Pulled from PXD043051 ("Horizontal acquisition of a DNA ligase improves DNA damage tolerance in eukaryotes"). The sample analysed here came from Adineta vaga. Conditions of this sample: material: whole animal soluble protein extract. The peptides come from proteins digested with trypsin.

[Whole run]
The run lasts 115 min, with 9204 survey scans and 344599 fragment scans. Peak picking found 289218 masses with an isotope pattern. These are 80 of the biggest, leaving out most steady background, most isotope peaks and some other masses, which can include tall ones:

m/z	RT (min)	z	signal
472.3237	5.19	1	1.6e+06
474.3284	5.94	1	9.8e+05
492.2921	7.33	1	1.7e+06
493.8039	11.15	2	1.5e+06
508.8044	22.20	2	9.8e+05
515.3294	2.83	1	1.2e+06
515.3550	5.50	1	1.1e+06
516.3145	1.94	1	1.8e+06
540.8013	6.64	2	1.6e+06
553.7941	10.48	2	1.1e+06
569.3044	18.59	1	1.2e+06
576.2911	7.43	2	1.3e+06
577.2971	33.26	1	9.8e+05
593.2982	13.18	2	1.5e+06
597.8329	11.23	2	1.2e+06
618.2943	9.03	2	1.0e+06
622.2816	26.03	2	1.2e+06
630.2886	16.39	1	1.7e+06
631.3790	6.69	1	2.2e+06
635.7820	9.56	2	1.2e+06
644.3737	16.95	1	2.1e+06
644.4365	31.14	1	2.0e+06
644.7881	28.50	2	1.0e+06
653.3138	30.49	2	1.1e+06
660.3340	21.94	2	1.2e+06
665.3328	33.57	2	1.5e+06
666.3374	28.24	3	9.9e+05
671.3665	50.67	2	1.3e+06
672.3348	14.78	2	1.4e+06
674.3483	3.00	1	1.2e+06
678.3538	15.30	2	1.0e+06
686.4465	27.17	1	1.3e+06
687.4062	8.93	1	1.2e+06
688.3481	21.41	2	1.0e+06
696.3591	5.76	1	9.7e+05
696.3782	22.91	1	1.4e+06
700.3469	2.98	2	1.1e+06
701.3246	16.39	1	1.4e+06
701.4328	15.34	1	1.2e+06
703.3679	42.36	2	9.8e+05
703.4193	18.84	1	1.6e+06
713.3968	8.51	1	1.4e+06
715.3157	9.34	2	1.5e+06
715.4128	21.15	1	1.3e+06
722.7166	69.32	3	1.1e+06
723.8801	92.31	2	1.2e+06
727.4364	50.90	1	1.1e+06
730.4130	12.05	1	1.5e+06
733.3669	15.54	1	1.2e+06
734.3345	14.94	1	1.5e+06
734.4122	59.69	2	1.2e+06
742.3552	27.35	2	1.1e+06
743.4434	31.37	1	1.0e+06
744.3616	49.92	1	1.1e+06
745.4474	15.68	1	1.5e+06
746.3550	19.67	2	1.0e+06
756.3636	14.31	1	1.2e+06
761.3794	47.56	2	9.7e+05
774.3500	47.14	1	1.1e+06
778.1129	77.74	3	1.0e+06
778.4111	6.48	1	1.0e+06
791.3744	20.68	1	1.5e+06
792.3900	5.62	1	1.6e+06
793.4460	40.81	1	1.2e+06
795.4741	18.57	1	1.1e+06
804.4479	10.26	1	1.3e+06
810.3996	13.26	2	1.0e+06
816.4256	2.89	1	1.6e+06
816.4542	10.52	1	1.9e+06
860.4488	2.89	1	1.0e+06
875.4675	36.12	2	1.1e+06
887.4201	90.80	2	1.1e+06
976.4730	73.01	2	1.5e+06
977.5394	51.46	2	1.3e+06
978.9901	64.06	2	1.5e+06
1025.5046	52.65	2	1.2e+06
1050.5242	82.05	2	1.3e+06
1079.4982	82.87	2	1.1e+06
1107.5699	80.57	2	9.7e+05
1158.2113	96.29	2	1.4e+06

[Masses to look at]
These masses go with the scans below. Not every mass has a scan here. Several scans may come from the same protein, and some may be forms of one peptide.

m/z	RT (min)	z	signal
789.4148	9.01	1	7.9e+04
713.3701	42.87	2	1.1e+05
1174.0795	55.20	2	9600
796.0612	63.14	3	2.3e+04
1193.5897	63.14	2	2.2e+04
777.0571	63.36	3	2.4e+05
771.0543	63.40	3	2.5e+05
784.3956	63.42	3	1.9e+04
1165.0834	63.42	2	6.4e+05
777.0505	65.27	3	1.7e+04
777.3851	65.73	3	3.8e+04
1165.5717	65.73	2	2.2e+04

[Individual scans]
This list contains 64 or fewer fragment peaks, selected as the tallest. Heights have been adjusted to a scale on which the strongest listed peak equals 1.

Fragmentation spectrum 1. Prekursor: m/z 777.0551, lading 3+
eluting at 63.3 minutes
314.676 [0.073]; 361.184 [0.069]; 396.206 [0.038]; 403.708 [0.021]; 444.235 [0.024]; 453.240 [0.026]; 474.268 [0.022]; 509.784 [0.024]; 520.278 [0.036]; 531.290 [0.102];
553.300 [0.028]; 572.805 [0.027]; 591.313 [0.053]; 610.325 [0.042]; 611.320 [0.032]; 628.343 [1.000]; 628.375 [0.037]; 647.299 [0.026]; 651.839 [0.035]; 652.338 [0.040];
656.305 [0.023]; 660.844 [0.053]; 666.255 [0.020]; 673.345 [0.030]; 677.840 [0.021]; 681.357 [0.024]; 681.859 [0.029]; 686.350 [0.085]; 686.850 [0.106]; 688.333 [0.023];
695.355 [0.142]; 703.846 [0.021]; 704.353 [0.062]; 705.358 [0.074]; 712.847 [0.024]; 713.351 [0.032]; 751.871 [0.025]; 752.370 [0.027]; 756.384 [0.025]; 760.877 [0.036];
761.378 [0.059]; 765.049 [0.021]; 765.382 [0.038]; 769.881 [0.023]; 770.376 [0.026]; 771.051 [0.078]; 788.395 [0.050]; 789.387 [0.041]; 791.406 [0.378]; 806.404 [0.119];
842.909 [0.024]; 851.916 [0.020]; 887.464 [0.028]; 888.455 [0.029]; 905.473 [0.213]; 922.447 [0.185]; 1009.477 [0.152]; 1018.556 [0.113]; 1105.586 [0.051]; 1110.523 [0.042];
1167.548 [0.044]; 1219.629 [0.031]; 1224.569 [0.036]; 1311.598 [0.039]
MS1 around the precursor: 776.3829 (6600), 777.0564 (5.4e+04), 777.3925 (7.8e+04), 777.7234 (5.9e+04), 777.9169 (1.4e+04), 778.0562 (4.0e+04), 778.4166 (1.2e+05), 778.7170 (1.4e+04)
Peak labels:
361.184,y3 +ADR
474.268,y4 +I
531.290,y5 +G
628.343,y6 +P
314.676,y6²⁺
791.406,y7 +Y
396.206,y7²⁺
922.447,y8 +M
1009.477,y9 +S
1110.523,y10 +T
1167.548,y11 +G
1224.569,y12 +G
1311.598,y13 +S
656.305,y13²⁺
712.847,y14²⁺ +L
520.278,b4
591.313,b5 +A
705.358,b6 +N
806.404,b7 +T
403.708,b7²⁺
905.473,b8 +V
453.240,b8²⁺
1018.556,b9 +L
509.784,b9²⁺
1105.586,b10 +S
553.300,b10²⁺
1219.629,b12 +GG
610.325,b12²⁺
660.844,b13²⁺ +T
769.881,b15²⁺ +SM
611.320,y6-NH3
647.299,y13-H2O²⁺
703.846,y14-H2O²⁺
688.333,b6-NH3
788.395,b7-H2O
789.387,b7-NH3
887.464,b8-H2O
888.455,b8-NH3
444.235,b8-H2O²⁺
572.805,b11-H2O²⁺
651.839,b13-H2O²⁺
695.355,b14-H2O²⁺
760.877,b15-H2O²⁺
771.051,p-H2O³⁺
652.338,b13-H2O²⁺ M+1
713.351,y14²⁺ M+1
761.378,b15-H2O²⁺ M+1
770.376,b15²⁺ M+1
Candidates:
  KDLYANTVLSGGTSMYPGIADR (firm)

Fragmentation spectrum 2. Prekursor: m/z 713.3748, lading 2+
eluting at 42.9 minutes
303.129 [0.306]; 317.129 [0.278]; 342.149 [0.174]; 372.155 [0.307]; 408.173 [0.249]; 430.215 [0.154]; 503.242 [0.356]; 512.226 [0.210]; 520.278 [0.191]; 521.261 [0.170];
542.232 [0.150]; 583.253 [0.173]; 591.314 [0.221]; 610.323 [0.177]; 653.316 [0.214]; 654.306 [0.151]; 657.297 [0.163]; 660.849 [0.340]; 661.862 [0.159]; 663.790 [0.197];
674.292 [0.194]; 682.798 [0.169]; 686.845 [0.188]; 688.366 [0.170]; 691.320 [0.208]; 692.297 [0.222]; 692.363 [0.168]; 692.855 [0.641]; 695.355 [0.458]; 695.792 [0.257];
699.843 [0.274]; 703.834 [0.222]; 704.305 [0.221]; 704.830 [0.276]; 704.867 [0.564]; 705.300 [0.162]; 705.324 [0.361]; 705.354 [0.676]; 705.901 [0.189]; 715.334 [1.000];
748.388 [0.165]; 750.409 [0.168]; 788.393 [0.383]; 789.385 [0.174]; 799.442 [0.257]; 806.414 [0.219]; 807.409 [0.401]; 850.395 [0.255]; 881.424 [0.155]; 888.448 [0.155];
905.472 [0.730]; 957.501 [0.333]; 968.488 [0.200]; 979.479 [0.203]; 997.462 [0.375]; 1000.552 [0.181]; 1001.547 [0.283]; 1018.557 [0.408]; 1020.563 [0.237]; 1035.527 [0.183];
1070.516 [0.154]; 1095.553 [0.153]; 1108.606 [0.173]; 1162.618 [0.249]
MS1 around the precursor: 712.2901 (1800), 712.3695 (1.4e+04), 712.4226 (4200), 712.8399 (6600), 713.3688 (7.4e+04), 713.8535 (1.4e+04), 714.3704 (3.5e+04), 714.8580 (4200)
Relative to scan 1, this peptide measures about 903.41 Da lighter. Shared peaks include scan 1's b4, b5, b6, b7, b8, b9, b12²⁺ and b13²⁺.
Peak labels:
408.173,y5
521.261,y6 +L
520.278,b4
591.314,b5 +A
705.354,b6 +N
806.414,b7 +T
905.472,b8 +V
1018.557,b9 +L
1162.618,b11 +SG
610.323,b12²⁺ +G
660.849,b13²⁺ +T
303.129,y4-H2O
503.242,b4-NH3
788.393,b7-H2O
789.385,b7-NH3
888.448,b8-NH3
1000.552,b9-H2O
1001.547,b9-NH3
Candidates:
  KDLYANTVLSGGTS (good)

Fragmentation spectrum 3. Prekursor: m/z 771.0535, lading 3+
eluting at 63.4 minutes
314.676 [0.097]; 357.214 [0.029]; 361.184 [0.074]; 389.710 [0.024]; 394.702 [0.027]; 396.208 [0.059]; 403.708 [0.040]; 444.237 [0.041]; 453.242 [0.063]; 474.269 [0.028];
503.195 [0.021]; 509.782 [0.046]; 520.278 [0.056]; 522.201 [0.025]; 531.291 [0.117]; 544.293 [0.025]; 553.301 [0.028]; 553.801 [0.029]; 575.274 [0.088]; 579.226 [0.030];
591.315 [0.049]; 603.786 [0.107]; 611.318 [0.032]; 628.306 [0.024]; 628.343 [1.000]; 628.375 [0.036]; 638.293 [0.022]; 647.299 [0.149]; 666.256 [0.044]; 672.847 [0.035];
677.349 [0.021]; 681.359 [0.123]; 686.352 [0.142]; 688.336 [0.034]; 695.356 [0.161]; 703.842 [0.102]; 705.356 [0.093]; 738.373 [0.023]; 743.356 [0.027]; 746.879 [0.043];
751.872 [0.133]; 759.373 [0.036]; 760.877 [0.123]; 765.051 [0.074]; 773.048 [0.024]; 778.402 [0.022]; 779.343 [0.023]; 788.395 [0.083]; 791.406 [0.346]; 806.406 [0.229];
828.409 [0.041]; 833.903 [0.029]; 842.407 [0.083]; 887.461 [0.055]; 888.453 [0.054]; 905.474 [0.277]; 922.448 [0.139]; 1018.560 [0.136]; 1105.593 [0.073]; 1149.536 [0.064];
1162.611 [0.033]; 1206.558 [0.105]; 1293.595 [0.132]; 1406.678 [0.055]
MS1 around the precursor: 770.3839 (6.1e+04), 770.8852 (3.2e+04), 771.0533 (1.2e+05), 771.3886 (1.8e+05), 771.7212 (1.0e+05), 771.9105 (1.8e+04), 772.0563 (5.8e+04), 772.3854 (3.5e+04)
Compared with scan 1, the neutral mass is about 18.00 Da lighter. Recurring here: scan 1's y3, y4, y5, y6, y6²⁺, y7, y7²⁺ and y8. Moved by the same mass, divided by the ion's charge: that scan's b15²⁺ to 760.877, y11 to 1149.536, y12 to 1206.558, y13 to 1293.595, y13²⁺ to 647.299.
Peak labels:
361.184,y3 +ADR
474.269,y4 +I
531.291,y5 +G
628.343,y6 +P
314.676,y6²⁺
791.406,y7 +Y
396.208,y7²⁺
922.448,y8 +M
1149.536,y11 +GT[Dehydrated]S
575.274,y11²⁺
1206.558,y12 +G
603.786,y12²⁺
1293.595,y13 +S
647.299,y13²⁺
1406.678,y14 +L
703.842,y14²⁺
357.214,b3 +KDL
520.278,b4 +Y
591.315,b5 +A
705.356,b6 +N
806.406,b7 +T
403.708,b7²⁺
905.474,b8 +V
453.242,b8²⁺
1018.560,b9 +L
509.782,b9²⁺
1105.593,b10 +S
553.301,b10²⁺
1162.611,b11 +G
695.356,b14²⁺ +GT[Dehydrated]S
760.877,b15²⁺ +M
842.407,b16²⁺ +Y
611.318,y6-NH3
638.293,y13-H2O²⁺
688.336,b6-NH3
788.395,b7-H2O
394.702,b7-H2O²⁺
887.461,b8-H2O
888.453,b8-NH3
444.237,b8-H2O²⁺
544.293,b10-H2O²⁺
686.352,b14-H2O²⁺
751.872,b15-H2O²⁺
833.903,b16-NH3²⁺
765.051,p-H2O³⁺
553.801,b10²⁺ M+1
Candidates:
  KDLYANTVLSGGT[Dehydrated]SMYPGIADR (tentative)
  KDLYANTVLSGGTS[Dehydrated]MYPGIADR (tentative)

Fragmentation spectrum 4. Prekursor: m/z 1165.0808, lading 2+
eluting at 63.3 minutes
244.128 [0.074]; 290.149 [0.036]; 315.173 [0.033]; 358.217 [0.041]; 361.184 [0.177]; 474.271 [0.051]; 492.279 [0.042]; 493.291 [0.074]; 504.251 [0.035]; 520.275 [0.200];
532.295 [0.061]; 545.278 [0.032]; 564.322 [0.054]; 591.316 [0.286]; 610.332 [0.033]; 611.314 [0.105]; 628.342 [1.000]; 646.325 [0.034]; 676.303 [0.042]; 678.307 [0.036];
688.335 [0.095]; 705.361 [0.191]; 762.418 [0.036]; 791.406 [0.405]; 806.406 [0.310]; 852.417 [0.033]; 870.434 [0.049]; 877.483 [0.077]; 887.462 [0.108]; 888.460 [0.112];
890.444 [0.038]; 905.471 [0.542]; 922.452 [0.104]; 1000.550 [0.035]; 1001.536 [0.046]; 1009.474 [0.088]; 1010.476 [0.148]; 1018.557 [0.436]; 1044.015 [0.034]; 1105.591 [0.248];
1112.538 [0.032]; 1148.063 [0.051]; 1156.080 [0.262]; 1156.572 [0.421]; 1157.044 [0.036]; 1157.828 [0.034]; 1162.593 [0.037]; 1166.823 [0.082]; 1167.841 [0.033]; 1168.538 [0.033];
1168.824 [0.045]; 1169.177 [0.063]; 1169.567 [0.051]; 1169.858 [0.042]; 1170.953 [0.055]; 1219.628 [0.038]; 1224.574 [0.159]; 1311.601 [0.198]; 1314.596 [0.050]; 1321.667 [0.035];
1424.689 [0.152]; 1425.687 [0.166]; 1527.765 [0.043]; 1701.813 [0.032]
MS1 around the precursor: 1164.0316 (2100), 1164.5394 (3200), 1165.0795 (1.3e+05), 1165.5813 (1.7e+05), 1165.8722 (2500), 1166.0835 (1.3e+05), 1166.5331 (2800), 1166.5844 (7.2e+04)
The same neutral mass as scan 1, at another charge and at about the same time. The peaks in common include scan 1's y3, y4, y6, y7, y8, y9, y12 and y13.
Peak labels:
290.149,y2 +DR
361.184,y3 +A
474.271,y4 +I
628.342,y6 +PG
791.406,y7 +Y
922.452,y8 +M
1009.474,y9 +S
1224.574,y12 +GGT
1311.601,y13 +S
1424.689,y14 +L
244.128,b2 +KD
520.275,b4 +LY
591.316,b5 +A
705.361,b6 +N
806.406,b7 +T
905.471,b8 +V
1018.557,b9 +L
1105.591,b10 +S
1162.593,b11 +G
1219.628,b12 +G
1701.813,b16
610.332,y6-H2O
611.314,y6-NH3
688.335,b6-NH3
887.462,b8-H2O
888.460,b8-NH3
1000.550,b9-H2O
1001.536,b9-NH3
492.279,a4
877.483,a8
1156.080,p-H2O²⁺
1156.572,p-NH3²⁺
1425.687,y14 M+1
Candidates:
  KDLYANTVLSGGTSMYPGIADR (firm)

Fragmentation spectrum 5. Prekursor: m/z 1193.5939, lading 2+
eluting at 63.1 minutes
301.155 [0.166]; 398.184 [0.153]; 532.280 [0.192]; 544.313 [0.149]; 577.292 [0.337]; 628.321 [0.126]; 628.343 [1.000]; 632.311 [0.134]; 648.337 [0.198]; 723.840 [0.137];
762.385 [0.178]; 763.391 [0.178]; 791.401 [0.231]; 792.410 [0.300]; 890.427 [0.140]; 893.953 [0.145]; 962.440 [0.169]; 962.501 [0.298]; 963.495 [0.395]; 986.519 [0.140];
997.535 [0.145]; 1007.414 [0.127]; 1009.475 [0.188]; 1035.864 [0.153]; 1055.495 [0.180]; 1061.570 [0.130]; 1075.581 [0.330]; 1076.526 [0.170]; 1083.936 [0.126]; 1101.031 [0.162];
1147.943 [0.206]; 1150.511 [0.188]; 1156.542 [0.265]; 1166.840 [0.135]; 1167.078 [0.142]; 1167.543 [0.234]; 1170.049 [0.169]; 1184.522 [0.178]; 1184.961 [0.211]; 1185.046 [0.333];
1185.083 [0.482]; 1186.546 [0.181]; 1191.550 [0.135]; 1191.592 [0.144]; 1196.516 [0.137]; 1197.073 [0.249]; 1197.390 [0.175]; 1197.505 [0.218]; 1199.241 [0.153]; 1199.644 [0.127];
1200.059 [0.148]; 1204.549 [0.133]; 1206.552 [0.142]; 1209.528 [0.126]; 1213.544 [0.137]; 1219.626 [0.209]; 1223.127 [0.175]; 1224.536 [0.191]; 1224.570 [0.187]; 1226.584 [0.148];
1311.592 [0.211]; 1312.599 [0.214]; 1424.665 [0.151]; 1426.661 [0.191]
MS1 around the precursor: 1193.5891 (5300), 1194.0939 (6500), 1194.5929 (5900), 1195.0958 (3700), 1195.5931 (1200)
Against scan 4, this peptide measures about 57.03 Da heavier. Recurring here: that scan's y6, y7, y9, y12, y13 and y14. Shifted by that mass: that scan's b2 to 301.155, b4 to 577.292, b5 to 648.337, b6 to 762.385, b8 to 962.501.
Peak labels:
628.343,y6
791.401,y7 +Y
1009.475,y9 +SM
1167.543,y11 +GT
1224.570,y12 +G
1311.592,y13 +S
1424.665,y14 +L
1101.031,y21²⁺
301.155,b2 +K[Carbamidomethyl]D
577.292,b4 +LY
648.337,b5 +A
762.385,b6 +N
962.501,b8 +TV
1075.581,b9 +L
1219.626,b11 +SG
1150.511,y11-NH3
1206.552,y12-H2O
1185.083,p-NH3²⁺
1312.599,y13 M+1
Candidates:
  K[Carbamidomethyl]DLYANTVLSGGTSMYPGIADR (fair)
  KD[Carbamidomethyl]LYANTVLSGGTSMYPGIADR (speculative)

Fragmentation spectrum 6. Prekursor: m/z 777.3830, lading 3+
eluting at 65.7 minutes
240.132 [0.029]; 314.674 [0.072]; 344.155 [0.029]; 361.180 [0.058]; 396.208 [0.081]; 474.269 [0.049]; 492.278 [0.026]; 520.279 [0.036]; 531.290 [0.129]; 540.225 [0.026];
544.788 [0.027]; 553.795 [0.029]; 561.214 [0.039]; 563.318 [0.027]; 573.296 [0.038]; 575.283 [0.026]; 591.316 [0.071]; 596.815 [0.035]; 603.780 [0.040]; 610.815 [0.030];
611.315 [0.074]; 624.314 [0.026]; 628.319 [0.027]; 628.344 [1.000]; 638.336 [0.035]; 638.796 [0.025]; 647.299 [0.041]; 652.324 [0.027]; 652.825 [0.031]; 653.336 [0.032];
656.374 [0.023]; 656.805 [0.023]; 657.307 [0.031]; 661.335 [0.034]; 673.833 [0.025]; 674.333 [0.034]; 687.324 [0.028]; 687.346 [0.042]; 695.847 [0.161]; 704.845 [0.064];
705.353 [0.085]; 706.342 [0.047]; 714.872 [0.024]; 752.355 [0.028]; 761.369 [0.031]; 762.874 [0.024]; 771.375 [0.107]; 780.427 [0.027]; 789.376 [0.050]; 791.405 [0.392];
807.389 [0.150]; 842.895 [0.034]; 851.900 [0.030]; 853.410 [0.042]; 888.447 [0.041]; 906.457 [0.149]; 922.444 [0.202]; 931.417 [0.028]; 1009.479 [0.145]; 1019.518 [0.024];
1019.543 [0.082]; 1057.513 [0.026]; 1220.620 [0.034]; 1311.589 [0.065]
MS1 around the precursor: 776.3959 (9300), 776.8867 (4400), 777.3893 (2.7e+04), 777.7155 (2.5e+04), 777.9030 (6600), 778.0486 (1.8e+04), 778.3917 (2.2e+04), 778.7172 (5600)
Relative to scan 4, this peptide measures about 0.98 Da heavier. The peaks in common include scan 4's b5, y3, y4, y6, y7, y8, y9 and y13. Shifted by that mass: scan 4's b6 to 706.342, b7 to 807.389, b8 to 906.457, b9 to 1019.543, b12 to 1220.620.
Peak labels:
361.180,y3 +ADR
474.269,y4 +I
531.290,y5 +G
628.344,y6 +P
314.674,y6²⁺
791.405,y7 +Y
396.208,y7²⁺
922.444,y8 +M
1009.479,y9 +S
1311.589,y13
520.279,b4
591.316,b5 +A
706.342,b6 +N[Deamidated]
807.389,b7 +T
906.457,b8 +V
1019.543,b9 +L
553.795,b10²⁺ +S
1220.620,b12 +GG
610.815,b12²⁺
661.335,b13²⁺ +T
704.845,b14²⁺ +S
851.900,b16²⁺ +MY
344.155,y3-NH3
611.315,y6-NH3
603.780,y12-H2O²⁺
647.299,y13-H2O²⁺
573.296,b5-H2O
789.376,b7-H2O
888.447,b8-H2O
544.788,b10-H2O²⁺
652.324,b13-H2O²⁺
652.825,b13-NH3²⁺
695.847,b14-H2O²⁺
761.369,b15-H2O²⁺
842.895,b16-H2O²⁺
563.318,a5
771.375,p-H2O³⁺
705.353,b14²⁺ M+1
Candidates:
  KDLYAN[Deamidated]TVLSGGTSMYPGIADR (good)

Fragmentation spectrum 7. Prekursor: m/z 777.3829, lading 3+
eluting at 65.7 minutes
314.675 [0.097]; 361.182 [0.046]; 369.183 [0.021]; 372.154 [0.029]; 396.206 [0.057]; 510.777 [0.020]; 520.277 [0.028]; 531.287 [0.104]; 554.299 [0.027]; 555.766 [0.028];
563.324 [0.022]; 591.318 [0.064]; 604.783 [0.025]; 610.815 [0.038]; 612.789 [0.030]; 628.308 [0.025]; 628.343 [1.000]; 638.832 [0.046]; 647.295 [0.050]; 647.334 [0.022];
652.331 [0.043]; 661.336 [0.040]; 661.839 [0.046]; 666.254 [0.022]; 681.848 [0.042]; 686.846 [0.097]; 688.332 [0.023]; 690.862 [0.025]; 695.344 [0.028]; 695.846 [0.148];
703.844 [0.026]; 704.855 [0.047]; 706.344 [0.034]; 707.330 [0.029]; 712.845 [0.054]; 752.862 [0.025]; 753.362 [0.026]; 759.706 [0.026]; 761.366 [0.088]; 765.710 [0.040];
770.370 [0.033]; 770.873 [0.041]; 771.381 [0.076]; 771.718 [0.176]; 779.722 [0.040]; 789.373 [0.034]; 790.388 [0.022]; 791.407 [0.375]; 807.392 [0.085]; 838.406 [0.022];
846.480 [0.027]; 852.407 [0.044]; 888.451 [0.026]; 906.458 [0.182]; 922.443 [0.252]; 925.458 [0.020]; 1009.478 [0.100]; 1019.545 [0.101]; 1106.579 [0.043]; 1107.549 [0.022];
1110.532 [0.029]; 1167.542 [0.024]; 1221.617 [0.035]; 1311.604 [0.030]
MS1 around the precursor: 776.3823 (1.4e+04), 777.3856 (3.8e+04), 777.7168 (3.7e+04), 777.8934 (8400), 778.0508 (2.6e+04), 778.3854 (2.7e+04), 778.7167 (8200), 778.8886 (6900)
The same precursor as scan 6 and at about the same time. The peaks in common include that scan's y5, y6, y6²⁺, y7, y7²⁺, y8, y9 and y13.
Peak labels:
361.182,y3 +ADR
531.287,y5 +GI
628.343,y6 +P
314.675,y6²⁺
791.407,y7 +Y
396.206,y7²⁺
922.443,y8 +M
1009.478,y9 +S
1110.532,y10 +T
555.766,y10²⁺
1167.542,y11 +G
612.789,y12²⁺ +G
1311.604,y13 +S
712.845,y14²⁺ +L
520.277,b4
591.318,b5 +A
706.344,b6 +N[Deamidated]
807.392,b7 +T
906.458,b8 +V
1019.545,b9 +L
1106.579,b10 +S
610.815,b12²⁺ +GG
661.336,b13²⁺ +T
704.855,b14²⁺ +S
770.370,b15²⁺ +M
647.295,y13-H2O²⁺
703.844,y14-H2O²⁺
688.332,b6-H2O
789.373,b7-H2O
888.451,b8-H2O
652.331,b13-H2O²⁺
695.846,b14-H2O²⁺
761.366,b15-H2O²⁺
563.324,a5
771.381,p-H2O³⁺
771.718,p-NH3³⁺
661.839,b13²⁺ M+1
770.873,b15²⁺ M+1
Candidates:
  KDLYAN[Deamidated]TVLSGGTSMYPGIADR (firm)

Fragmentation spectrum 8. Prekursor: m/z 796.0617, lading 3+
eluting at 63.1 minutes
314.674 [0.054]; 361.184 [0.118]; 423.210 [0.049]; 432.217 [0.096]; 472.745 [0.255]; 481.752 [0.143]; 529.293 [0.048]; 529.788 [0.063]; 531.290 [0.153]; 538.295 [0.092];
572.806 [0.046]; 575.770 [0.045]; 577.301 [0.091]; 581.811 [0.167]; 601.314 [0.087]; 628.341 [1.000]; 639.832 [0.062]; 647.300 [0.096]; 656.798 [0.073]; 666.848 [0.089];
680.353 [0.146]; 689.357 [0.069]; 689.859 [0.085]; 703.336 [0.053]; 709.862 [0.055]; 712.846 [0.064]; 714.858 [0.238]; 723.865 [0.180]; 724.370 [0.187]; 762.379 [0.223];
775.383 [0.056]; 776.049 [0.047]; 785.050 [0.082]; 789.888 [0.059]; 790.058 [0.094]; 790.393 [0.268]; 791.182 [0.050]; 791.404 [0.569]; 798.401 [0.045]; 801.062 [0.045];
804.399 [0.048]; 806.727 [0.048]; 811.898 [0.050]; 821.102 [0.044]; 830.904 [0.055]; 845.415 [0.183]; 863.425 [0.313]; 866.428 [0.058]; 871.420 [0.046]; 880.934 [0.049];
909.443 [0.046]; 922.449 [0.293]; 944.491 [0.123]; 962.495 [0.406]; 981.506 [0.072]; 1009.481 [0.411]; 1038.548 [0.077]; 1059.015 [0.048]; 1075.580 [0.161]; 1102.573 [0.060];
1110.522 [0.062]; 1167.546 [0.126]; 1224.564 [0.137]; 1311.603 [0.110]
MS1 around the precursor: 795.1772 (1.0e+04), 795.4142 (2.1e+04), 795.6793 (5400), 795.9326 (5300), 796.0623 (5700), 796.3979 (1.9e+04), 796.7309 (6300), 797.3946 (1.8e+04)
Against scan 4, the neutral mass is about 57.02 Da heavier. The peaks in common include that scan's y3, y6, y7, y8, y9, y12 and y13. Shifted by that mass: that scan's b4 to 577.301, b6 to 762.379, b7 to 863.425, b8 to 962.495, b9 to 1075.580.
Peak labels:
361.184,y3 +ADR
531.290,y5 +GI
628.341,y6 +P
314.674,y6²⁺
791.404,y7 +Y
922.449,y8 +M
1009.481,y9 +S
1110.522,y10 +T
1167.546,y11 +G
1224.564,y12 +G
1311.603,y13 +S
712.846,y14²⁺ +L
577.301,b4
762.379,b6 +AN
863.425,b7 +T
432.217,b7²⁺
962.495,b8 +V
481.752,b8²⁺
1075.580,b9 +L
538.295,b9²⁺
581.811,b10²⁺ +S
689.357,b13²⁺ +GGT
798.401,b15²⁺ +SM
575.770,y11-NH3²⁺
647.300,y13-H2O²⁺
804.399,y16-NH3²⁺
845.415,b7-H2O
423.210,b7-H2O²⁺
944.491,b8-H2O
472.745,b8-H2O²⁺
529.293,b9-H2O²⁺
529.788,b9-NH3²⁺
572.806,b10-H2O²⁺
601.314,b11-H2O²⁺
680.353,b13-H2O²⁺
723.865,b14-H2O²⁺
789.888,b15-NH3²⁺
871.420,b16-NH3²⁺
790.058,p-H2O³⁺
790.393,p-NH3³⁺
689.859,b13²⁺ M+1
724.370,b14-H2O²⁺ M+1
Candidates:
  K[Carbamidomethyl]DLYANTVLSGGTSMYPGIADR (fair)

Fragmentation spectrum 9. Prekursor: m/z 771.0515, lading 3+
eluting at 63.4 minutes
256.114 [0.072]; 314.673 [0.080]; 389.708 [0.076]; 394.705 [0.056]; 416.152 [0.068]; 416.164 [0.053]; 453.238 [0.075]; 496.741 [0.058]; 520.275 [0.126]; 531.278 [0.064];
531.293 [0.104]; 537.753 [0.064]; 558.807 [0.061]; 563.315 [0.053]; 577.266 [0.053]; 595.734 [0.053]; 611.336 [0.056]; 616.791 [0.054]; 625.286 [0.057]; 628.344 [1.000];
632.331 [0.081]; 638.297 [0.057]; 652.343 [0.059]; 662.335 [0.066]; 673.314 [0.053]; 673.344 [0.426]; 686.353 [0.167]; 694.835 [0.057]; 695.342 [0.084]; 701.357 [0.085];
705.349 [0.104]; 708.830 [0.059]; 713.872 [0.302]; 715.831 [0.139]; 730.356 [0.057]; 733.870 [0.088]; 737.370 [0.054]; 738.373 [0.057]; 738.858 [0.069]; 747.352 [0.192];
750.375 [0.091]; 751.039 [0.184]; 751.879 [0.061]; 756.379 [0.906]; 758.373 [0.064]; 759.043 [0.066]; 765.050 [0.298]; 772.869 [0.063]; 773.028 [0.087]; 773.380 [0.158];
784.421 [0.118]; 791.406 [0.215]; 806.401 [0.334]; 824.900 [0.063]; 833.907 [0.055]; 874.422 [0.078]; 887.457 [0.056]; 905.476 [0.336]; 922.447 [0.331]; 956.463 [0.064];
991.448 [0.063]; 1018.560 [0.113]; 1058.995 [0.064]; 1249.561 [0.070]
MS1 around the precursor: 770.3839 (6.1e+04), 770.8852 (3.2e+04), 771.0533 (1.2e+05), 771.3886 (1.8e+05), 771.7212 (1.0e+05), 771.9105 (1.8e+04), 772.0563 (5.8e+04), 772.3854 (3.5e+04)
Peak labels:
531.293,y5
628.344,y6 +P
314.673,y6²⁺
791.406,y7 +Y
922.447,y8 +M
520.275,b4
705.349,b6 +AN
806.401,b7 +T
905.476,b8 +V
453.238,b8²⁺
1018.560,b9 +L
695.342,b14²⁺
773.380,y7-H2O
991.448,y9-H2O
537.753,y10-H2O²⁺
638.297,y13-H2O²⁺
694.835,y14-H2O²⁺
394.705,b7-H2O²⁺
887.457,b8-H2O
686.353,b14-H2O²⁺
751.879,b15-H2O²⁺
833.907,b16-NH3²⁺
765.050,p-H2O³⁺
Candidates:
  KDLYANTVLSGGT[Dehydrated]SMYPGIADR (speculative)
  KDLYANTVLS[Dehydrated]GGTSMYPGIADR (speculative)
  KDLYANTVLSGGTS[Dehydrated]MYPGIADR (speculative)

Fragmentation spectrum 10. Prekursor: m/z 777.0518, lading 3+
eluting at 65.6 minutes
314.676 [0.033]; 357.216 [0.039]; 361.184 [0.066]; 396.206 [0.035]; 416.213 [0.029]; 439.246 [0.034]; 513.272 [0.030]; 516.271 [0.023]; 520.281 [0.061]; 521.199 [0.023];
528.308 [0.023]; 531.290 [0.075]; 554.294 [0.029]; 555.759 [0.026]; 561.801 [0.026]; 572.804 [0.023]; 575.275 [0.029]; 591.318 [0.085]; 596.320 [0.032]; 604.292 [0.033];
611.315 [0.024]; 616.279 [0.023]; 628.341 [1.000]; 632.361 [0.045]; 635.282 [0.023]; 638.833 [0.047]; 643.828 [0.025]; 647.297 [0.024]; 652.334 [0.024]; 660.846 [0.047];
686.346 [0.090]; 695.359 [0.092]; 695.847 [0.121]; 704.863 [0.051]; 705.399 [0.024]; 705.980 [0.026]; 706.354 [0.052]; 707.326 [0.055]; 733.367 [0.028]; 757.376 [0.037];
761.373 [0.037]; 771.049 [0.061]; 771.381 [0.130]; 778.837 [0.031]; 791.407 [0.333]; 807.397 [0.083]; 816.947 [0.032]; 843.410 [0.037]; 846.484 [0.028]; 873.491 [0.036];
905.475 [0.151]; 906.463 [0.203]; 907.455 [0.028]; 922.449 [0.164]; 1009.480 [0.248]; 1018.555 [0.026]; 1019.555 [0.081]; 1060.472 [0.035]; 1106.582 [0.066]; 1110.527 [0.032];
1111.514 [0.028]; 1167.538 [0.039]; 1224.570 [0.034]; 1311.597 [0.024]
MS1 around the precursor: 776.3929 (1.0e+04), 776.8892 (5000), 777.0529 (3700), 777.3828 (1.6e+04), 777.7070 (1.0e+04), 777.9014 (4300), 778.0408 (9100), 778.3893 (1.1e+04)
Same precursor as scan 1, but 2 min later. Recurring here: that scan's y7, y7²⁺, y8, y9, y10, y11, y12 and y13.
Peak labels:
361.184,y3 +ADR
531.290,y5 +GI
628.341,y6 +P
314.676,y6²⁺
791.407,y7 +Y
396.206,y7²⁺
922.449,y8 +M
1009.480,y9 +S
1110.527,y10 +T
555.759,y10²⁺
1167.538,y11 +G
1224.570,y12 +G
1311.597,y13 +S
357.216,b3 +KDL
520.281,b4 +Y
591.318,b5 +A
905.475,b8 +NTV
1018.555,b9 +L
660.846,b13²⁺
513.272,y5-H2O
611.315,y6-NH3
575.275,y11-H2O²⁺
647.297,y13-H2O²⁺
572.804,b11-H2O²⁺
652.334,b13-NH3²⁺
695.359,b14-H2O²⁺
695.847,b14-NH3²⁺
761.373,b15-NH3²⁺
771.049,p-H2O³⁺
771.381,p-NH3³⁺
Candidates:
  KDLYANTVLSGGTSMYPGIADR (firm)

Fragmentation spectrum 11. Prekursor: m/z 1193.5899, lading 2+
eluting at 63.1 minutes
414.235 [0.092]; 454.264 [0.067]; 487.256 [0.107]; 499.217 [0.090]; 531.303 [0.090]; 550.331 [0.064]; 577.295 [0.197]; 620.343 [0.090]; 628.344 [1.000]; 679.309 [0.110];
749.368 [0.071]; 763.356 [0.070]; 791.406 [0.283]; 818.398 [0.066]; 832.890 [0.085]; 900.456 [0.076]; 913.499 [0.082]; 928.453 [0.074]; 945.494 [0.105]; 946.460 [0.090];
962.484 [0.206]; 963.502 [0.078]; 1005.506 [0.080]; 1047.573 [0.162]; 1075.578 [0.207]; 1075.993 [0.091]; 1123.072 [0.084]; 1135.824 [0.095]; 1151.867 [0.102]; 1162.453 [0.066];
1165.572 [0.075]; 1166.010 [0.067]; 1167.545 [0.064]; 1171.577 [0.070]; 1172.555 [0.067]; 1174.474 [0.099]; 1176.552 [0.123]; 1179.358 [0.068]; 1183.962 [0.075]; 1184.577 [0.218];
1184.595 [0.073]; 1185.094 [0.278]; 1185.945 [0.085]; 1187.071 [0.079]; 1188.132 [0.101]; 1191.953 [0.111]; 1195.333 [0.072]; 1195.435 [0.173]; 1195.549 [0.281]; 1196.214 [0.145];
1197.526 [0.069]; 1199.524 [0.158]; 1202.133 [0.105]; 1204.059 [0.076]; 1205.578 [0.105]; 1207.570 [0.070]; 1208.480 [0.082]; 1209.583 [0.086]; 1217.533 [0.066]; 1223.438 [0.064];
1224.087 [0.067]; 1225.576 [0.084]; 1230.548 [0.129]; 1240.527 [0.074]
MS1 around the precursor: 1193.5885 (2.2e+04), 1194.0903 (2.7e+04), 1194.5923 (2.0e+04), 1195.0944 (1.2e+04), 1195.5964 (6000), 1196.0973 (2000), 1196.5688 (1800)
Peak labels:
628.344,y6
791.406,y7 +Y
1167.545,y11
414.235,b3 +K[Carbamidomethyl]DL
577.295,b4 +Y
962.484,b8
1075.578,b9 +L
928.453,b17²⁺
1184.577,p-H2O²⁺
1185.094,p-NH3²⁺
Candidates:
  K[Carbamidomethyl]DLYANTVLSGGTSMYPGIADR (speculative)

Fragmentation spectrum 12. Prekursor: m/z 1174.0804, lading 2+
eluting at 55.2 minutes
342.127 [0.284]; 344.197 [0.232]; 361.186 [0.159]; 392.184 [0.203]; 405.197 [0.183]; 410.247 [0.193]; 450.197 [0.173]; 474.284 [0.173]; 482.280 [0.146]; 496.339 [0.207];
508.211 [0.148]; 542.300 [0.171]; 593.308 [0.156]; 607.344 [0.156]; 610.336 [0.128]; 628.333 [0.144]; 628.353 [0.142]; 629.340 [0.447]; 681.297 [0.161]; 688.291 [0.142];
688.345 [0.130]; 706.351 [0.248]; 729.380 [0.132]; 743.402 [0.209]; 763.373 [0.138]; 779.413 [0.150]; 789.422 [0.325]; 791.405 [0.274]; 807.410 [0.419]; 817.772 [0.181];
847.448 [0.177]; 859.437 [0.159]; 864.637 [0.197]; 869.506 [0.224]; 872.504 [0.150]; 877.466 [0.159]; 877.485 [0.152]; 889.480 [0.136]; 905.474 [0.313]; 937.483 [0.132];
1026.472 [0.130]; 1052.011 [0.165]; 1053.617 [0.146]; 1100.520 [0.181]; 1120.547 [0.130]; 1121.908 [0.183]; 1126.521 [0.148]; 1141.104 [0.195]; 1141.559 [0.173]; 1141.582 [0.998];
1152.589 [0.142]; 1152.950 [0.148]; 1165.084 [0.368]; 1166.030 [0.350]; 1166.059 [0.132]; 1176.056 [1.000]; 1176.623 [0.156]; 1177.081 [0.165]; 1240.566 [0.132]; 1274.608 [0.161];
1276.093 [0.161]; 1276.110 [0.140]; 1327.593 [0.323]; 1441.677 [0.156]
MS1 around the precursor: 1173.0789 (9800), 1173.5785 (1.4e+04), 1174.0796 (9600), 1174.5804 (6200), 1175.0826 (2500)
Peak labels:
361.186,y3 +ADR
791.405,y7
1126.521,y10 +TSM[Oxidation]
1240.566,y12 +GG
1327.593,y13 +S
905.474,b8
610.336,y6-H2O
1100.520,y21-NH3²⁺
877.485,a8
Candidates:
  KDLYANTVLSGGTSM[Oxidation]YPGIADR picked at isotope +2 (fair)
  KDLYANTVLSGGTSMYP[Oxidation]GIADR picked at isotope +2 (speculative)

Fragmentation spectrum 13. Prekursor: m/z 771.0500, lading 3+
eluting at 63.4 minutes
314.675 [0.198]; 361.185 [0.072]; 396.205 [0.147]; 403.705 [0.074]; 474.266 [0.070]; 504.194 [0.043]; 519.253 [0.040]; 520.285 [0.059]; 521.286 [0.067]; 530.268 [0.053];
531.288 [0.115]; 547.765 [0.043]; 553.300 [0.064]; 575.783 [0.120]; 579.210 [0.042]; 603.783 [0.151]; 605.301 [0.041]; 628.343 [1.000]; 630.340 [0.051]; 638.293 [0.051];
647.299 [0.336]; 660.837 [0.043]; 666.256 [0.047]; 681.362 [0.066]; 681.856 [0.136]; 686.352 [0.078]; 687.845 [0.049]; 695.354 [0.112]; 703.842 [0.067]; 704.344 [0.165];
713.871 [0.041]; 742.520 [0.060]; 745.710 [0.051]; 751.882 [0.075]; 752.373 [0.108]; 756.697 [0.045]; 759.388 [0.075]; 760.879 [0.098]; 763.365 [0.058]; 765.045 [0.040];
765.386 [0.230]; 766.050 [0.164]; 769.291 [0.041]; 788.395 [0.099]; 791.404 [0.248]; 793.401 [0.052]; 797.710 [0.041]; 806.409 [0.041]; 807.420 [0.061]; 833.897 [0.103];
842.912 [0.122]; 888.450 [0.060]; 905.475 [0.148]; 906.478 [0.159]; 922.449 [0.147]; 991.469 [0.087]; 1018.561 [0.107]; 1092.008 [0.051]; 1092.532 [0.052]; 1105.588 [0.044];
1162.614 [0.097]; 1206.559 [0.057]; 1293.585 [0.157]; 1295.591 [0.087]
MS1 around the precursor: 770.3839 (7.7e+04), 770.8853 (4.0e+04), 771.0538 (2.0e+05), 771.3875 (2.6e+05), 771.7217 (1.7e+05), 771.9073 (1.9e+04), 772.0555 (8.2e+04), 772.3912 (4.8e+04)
Relative to scan 10, the neutral mass is about 18.01 Da lighter. Shared peaks include scan 10's b13²⁺, y3, y5, y6, y6²⁺, y7, y7²⁺ and y8. Shifted by that mass: that scan's y9 to 991.469, y10 to 1092.532, y12 to 1206.559, y13 to 1293.585.
Peak labels:
361.185,y3 +ADR
474.266,y4 +I
531.288,y5 +G
628.343,y6 +P
314.675,y6²⁺
791.404,y7 +Y
396.205,y7²⁺
922.449,y8 +M
991.469,y9 +S[Dehydrated]
1092.532,y10 +T
1206.559,y12 +GG
603.783,y12²⁺
1293.585,y13 +S
647.299,y13²⁺
703.842,y14²⁺ +L
520.285,b4
806.409,b7 +ANT
403.705,b7²⁺
905.475,b8 +V
1018.561,b9 +L
1105.588,b10 +S
553.300,b10²⁺
1162.614,b11 +G
660.837,b13²⁺ +GT
695.354,b14²⁺ +S[Dehydrated]
760.879,b15²⁺ +M
638.293,y13-H2O²⁺
788.395,b7-H2O
888.450,b8-NH3
686.352,b14-H2O²⁺
751.882,b15-H2O²⁺
752.373,b15-NH3²⁺
833.897,b16-NH3²⁺
765.045,p-H2O³⁺
765.386,p-NH3³⁺
906.478,b8 M+1
Candidates:
  KDLYANTVLSGGTS[Dehydrated]MYPGIADR (fair)
  KDLYANTVLSGGT[Dehydrated]SMYPGIADR (speculative)

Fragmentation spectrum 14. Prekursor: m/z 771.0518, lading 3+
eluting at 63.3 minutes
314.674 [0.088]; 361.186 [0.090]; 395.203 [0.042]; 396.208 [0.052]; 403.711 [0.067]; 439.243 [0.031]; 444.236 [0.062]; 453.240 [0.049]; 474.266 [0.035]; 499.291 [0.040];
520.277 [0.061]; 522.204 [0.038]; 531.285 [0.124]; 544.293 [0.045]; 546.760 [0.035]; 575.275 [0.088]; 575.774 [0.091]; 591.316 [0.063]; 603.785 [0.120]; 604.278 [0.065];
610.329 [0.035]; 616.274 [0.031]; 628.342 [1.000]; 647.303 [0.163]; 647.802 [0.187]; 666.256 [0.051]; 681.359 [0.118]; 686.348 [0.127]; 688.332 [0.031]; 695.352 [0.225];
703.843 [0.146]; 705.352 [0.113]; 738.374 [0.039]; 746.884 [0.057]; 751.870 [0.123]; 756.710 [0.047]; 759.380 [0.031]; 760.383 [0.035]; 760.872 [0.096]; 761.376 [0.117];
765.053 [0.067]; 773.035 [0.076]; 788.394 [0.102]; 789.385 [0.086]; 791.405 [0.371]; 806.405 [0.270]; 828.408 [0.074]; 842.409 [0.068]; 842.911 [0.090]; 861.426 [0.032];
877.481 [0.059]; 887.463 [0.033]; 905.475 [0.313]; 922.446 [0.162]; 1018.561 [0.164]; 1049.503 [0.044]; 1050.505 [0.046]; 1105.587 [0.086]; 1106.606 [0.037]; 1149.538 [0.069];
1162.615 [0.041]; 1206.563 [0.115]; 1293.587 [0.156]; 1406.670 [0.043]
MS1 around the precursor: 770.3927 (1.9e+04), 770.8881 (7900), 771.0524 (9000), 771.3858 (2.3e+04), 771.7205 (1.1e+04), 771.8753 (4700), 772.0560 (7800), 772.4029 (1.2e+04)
Compared with scan 10, the neutral mass is about 18.00 Da lighter. The peaks in common include that scan's b9, y3, y5, y6, y6²⁺, y7, y7²⁺ and y8. Shifted by that mass, divided by the ion's charge: that scan's y10²⁺ to 546.760, y11 to 1149.538, y12 to 1206.563, y13 to 1293.587.
Peak labels:
361.186,y3 +ADR
474.266,y4 +I
531.285,y5 +G
628.342,y6 +P
314.674,y6²⁺
791.405,y7 +Y
396.208,y7²⁺
922.446,y8 +M
546.760,y10²⁺ +T[Dehydrated]S
1149.538,y11 +G
575.275,y11²⁺
1206.563,y12 +G
603.785,y12²⁺
1293.587,y13 +S
647.303,y13²⁺
1406.670,y14 +L
703.843,y14²⁺
520.277,b4
591.316,b5 +A
705.352,b6 +N
806.405,b7 +T
403.711,b7²⁺
905.475,b8 +V
453.240,b8²⁺
1018.561,b9 +L
1105.587,b10 +S
1162.615,b11 +G
610.329,b12²⁺ +G
695.352,b14²⁺ +T[Dehydrated]S
760.872,b15²⁺ +M
842.409,b16²⁺ +Y
688.332,b6-NH3
788.394,b7-H2O
789.385,b7-NH3
887.463,b8-H2O
444.236,b8-H2O²⁺
544.293,b10-H2O²⁺
686.348,b14-H2O²⁺
751.870,b15-H2O²⁺
877.481,a8
765.053,p-H2O³⁺
575.774,y11²⁺ M+1
647.802,y13²⁺ M+1
761.376,b15²⁺ M+1
842.911,b16²⁺ M+1
Candidates:
  KDLYANTVLSGGT[Dehydrated]SMYPGIADR (tentative)
  KDLYANTVLSGGTS[Dehydrated]MYPGIADR (speculative)

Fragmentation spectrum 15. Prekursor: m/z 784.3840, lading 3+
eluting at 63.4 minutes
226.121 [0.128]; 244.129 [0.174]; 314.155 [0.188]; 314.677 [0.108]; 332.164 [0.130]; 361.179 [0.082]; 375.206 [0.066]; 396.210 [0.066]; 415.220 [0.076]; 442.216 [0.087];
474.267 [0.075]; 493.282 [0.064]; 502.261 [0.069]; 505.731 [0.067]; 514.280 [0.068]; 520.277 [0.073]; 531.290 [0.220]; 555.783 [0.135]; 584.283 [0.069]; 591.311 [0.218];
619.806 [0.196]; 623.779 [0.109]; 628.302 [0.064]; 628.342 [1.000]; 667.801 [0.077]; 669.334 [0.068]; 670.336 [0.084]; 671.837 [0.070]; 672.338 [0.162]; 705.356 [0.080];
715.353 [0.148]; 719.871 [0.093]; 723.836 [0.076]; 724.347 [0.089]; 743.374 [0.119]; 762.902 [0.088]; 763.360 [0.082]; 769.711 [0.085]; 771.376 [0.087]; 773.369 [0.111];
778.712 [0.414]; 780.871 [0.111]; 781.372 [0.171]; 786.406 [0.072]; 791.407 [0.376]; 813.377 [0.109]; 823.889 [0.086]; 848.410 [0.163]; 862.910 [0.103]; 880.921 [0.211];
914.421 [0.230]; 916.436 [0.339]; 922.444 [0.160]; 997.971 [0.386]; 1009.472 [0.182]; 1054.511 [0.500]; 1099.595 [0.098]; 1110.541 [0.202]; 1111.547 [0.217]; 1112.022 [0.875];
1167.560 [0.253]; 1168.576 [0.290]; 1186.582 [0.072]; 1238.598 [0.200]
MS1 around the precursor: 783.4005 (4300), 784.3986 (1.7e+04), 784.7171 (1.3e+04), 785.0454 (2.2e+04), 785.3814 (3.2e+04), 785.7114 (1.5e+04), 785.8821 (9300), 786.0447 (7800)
Peak labels: no ion series assigned
Candidates: no reliable match

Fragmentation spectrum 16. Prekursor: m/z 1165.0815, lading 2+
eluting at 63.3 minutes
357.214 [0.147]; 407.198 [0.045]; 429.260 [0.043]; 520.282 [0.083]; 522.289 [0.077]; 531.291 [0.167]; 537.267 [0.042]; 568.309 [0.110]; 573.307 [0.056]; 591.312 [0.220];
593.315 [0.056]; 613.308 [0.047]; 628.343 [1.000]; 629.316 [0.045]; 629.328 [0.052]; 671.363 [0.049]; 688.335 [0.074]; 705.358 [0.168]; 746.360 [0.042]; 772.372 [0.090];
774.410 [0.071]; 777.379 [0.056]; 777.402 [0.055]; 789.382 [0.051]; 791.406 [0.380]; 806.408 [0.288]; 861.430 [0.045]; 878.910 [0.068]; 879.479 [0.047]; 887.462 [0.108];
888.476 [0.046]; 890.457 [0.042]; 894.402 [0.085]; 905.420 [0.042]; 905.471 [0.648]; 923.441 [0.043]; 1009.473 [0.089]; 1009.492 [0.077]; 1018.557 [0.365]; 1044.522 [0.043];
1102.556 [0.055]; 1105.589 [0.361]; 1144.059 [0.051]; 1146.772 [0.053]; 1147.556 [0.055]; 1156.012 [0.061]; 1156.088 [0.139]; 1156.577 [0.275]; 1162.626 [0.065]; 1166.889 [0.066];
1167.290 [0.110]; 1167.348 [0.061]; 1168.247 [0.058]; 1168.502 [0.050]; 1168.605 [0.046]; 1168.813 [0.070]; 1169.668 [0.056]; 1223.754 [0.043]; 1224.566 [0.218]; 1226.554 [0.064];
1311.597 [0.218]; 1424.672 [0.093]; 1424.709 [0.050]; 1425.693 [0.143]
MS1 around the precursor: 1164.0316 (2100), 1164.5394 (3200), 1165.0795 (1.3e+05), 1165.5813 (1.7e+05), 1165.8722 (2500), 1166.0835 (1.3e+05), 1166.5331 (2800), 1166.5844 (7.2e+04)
The same precursor as scan 4 and at about the same time. Recurring here: that scan's b9, b10, y6, y7, y9, y12, y13 and y14.
Peak labels:
531.291,y5
628.343,y6 +P
791.406,y7 +Y
1009.473,y9 +SM
1224.566,y12 +GGT
1311.597,y13 +S
1424.672,y14 +L
357.214,b3 +KDL
520.282,b4 +Y
591.312,b5 +A
705.358,b6 +N
806.408,b7 +T
905.471,b8 +V
1018.557,b9 +L
1105.589,b10 +S
1162.626,b11 +G
905.420,y8-NH3
573.307,b5-H2O
688.335,b6-NH3
789.382,b7-NH3
887.462,b8-H2O
1156.088,p-H2O²⁺
1156.577,p-NH3²⁺
Candidates:
  KDLYANTVLSGGTSMYPGIADR (firm)

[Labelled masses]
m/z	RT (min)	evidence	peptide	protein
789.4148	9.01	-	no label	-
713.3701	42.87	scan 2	KDLYANTVLSGGTS	Actin (A0A814A413)
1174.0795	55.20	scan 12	KDLYANTVLSGGTSM[Oxidation]YPGIADR picked at isotope +2 (uncertain)	Actin (A0A814A413), if the peptide is right
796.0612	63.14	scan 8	K[Carbamidomethyl]DLYANTVLSGGTSMYPGIADR (uncertain)	Actin (A0A814A413), if the peptide is right
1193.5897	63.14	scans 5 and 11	K[Carbamidomethyl]DLYANTVLSGGTSMYPGIADR (site uncertain)	Actin (A0A814A413)
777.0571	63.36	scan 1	KDLYANTVLSGGTSMYPGIADR	Actin (A0A814A413)
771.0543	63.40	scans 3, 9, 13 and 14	KDLYANTVLSGGTS[Dehydrated]MYPGIADR (site uncertain)	Actin (A0A814A413)
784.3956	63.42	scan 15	no label	-
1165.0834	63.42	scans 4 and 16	KDLYANTVLSGGTSMYPGIADR	Actin (A0A814A413)
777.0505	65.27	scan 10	KDLYANTVLSGGTSMYPGIADR	Actin (A0A814A413)
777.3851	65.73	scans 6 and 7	KDLYAN[Deamidated]TVLSGGTSMYPGIADR	Actin (A0A814A413)
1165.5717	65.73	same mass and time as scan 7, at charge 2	KDLYAN[Deamidated]TVLSGGTSMYPGIADR	Actin (A0A814A413)

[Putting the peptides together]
- Scans 1, 2, 3, 4, 5, 6, 7, 10, 13, 14 and 16: 2 peptides of Actin (EDS130_LOCUS10977, A0A814A413, Adineta ricciae). These scans cover residues 292-313 of its 376 residues. Scans 8, 9, 11 and 12 may belong here too.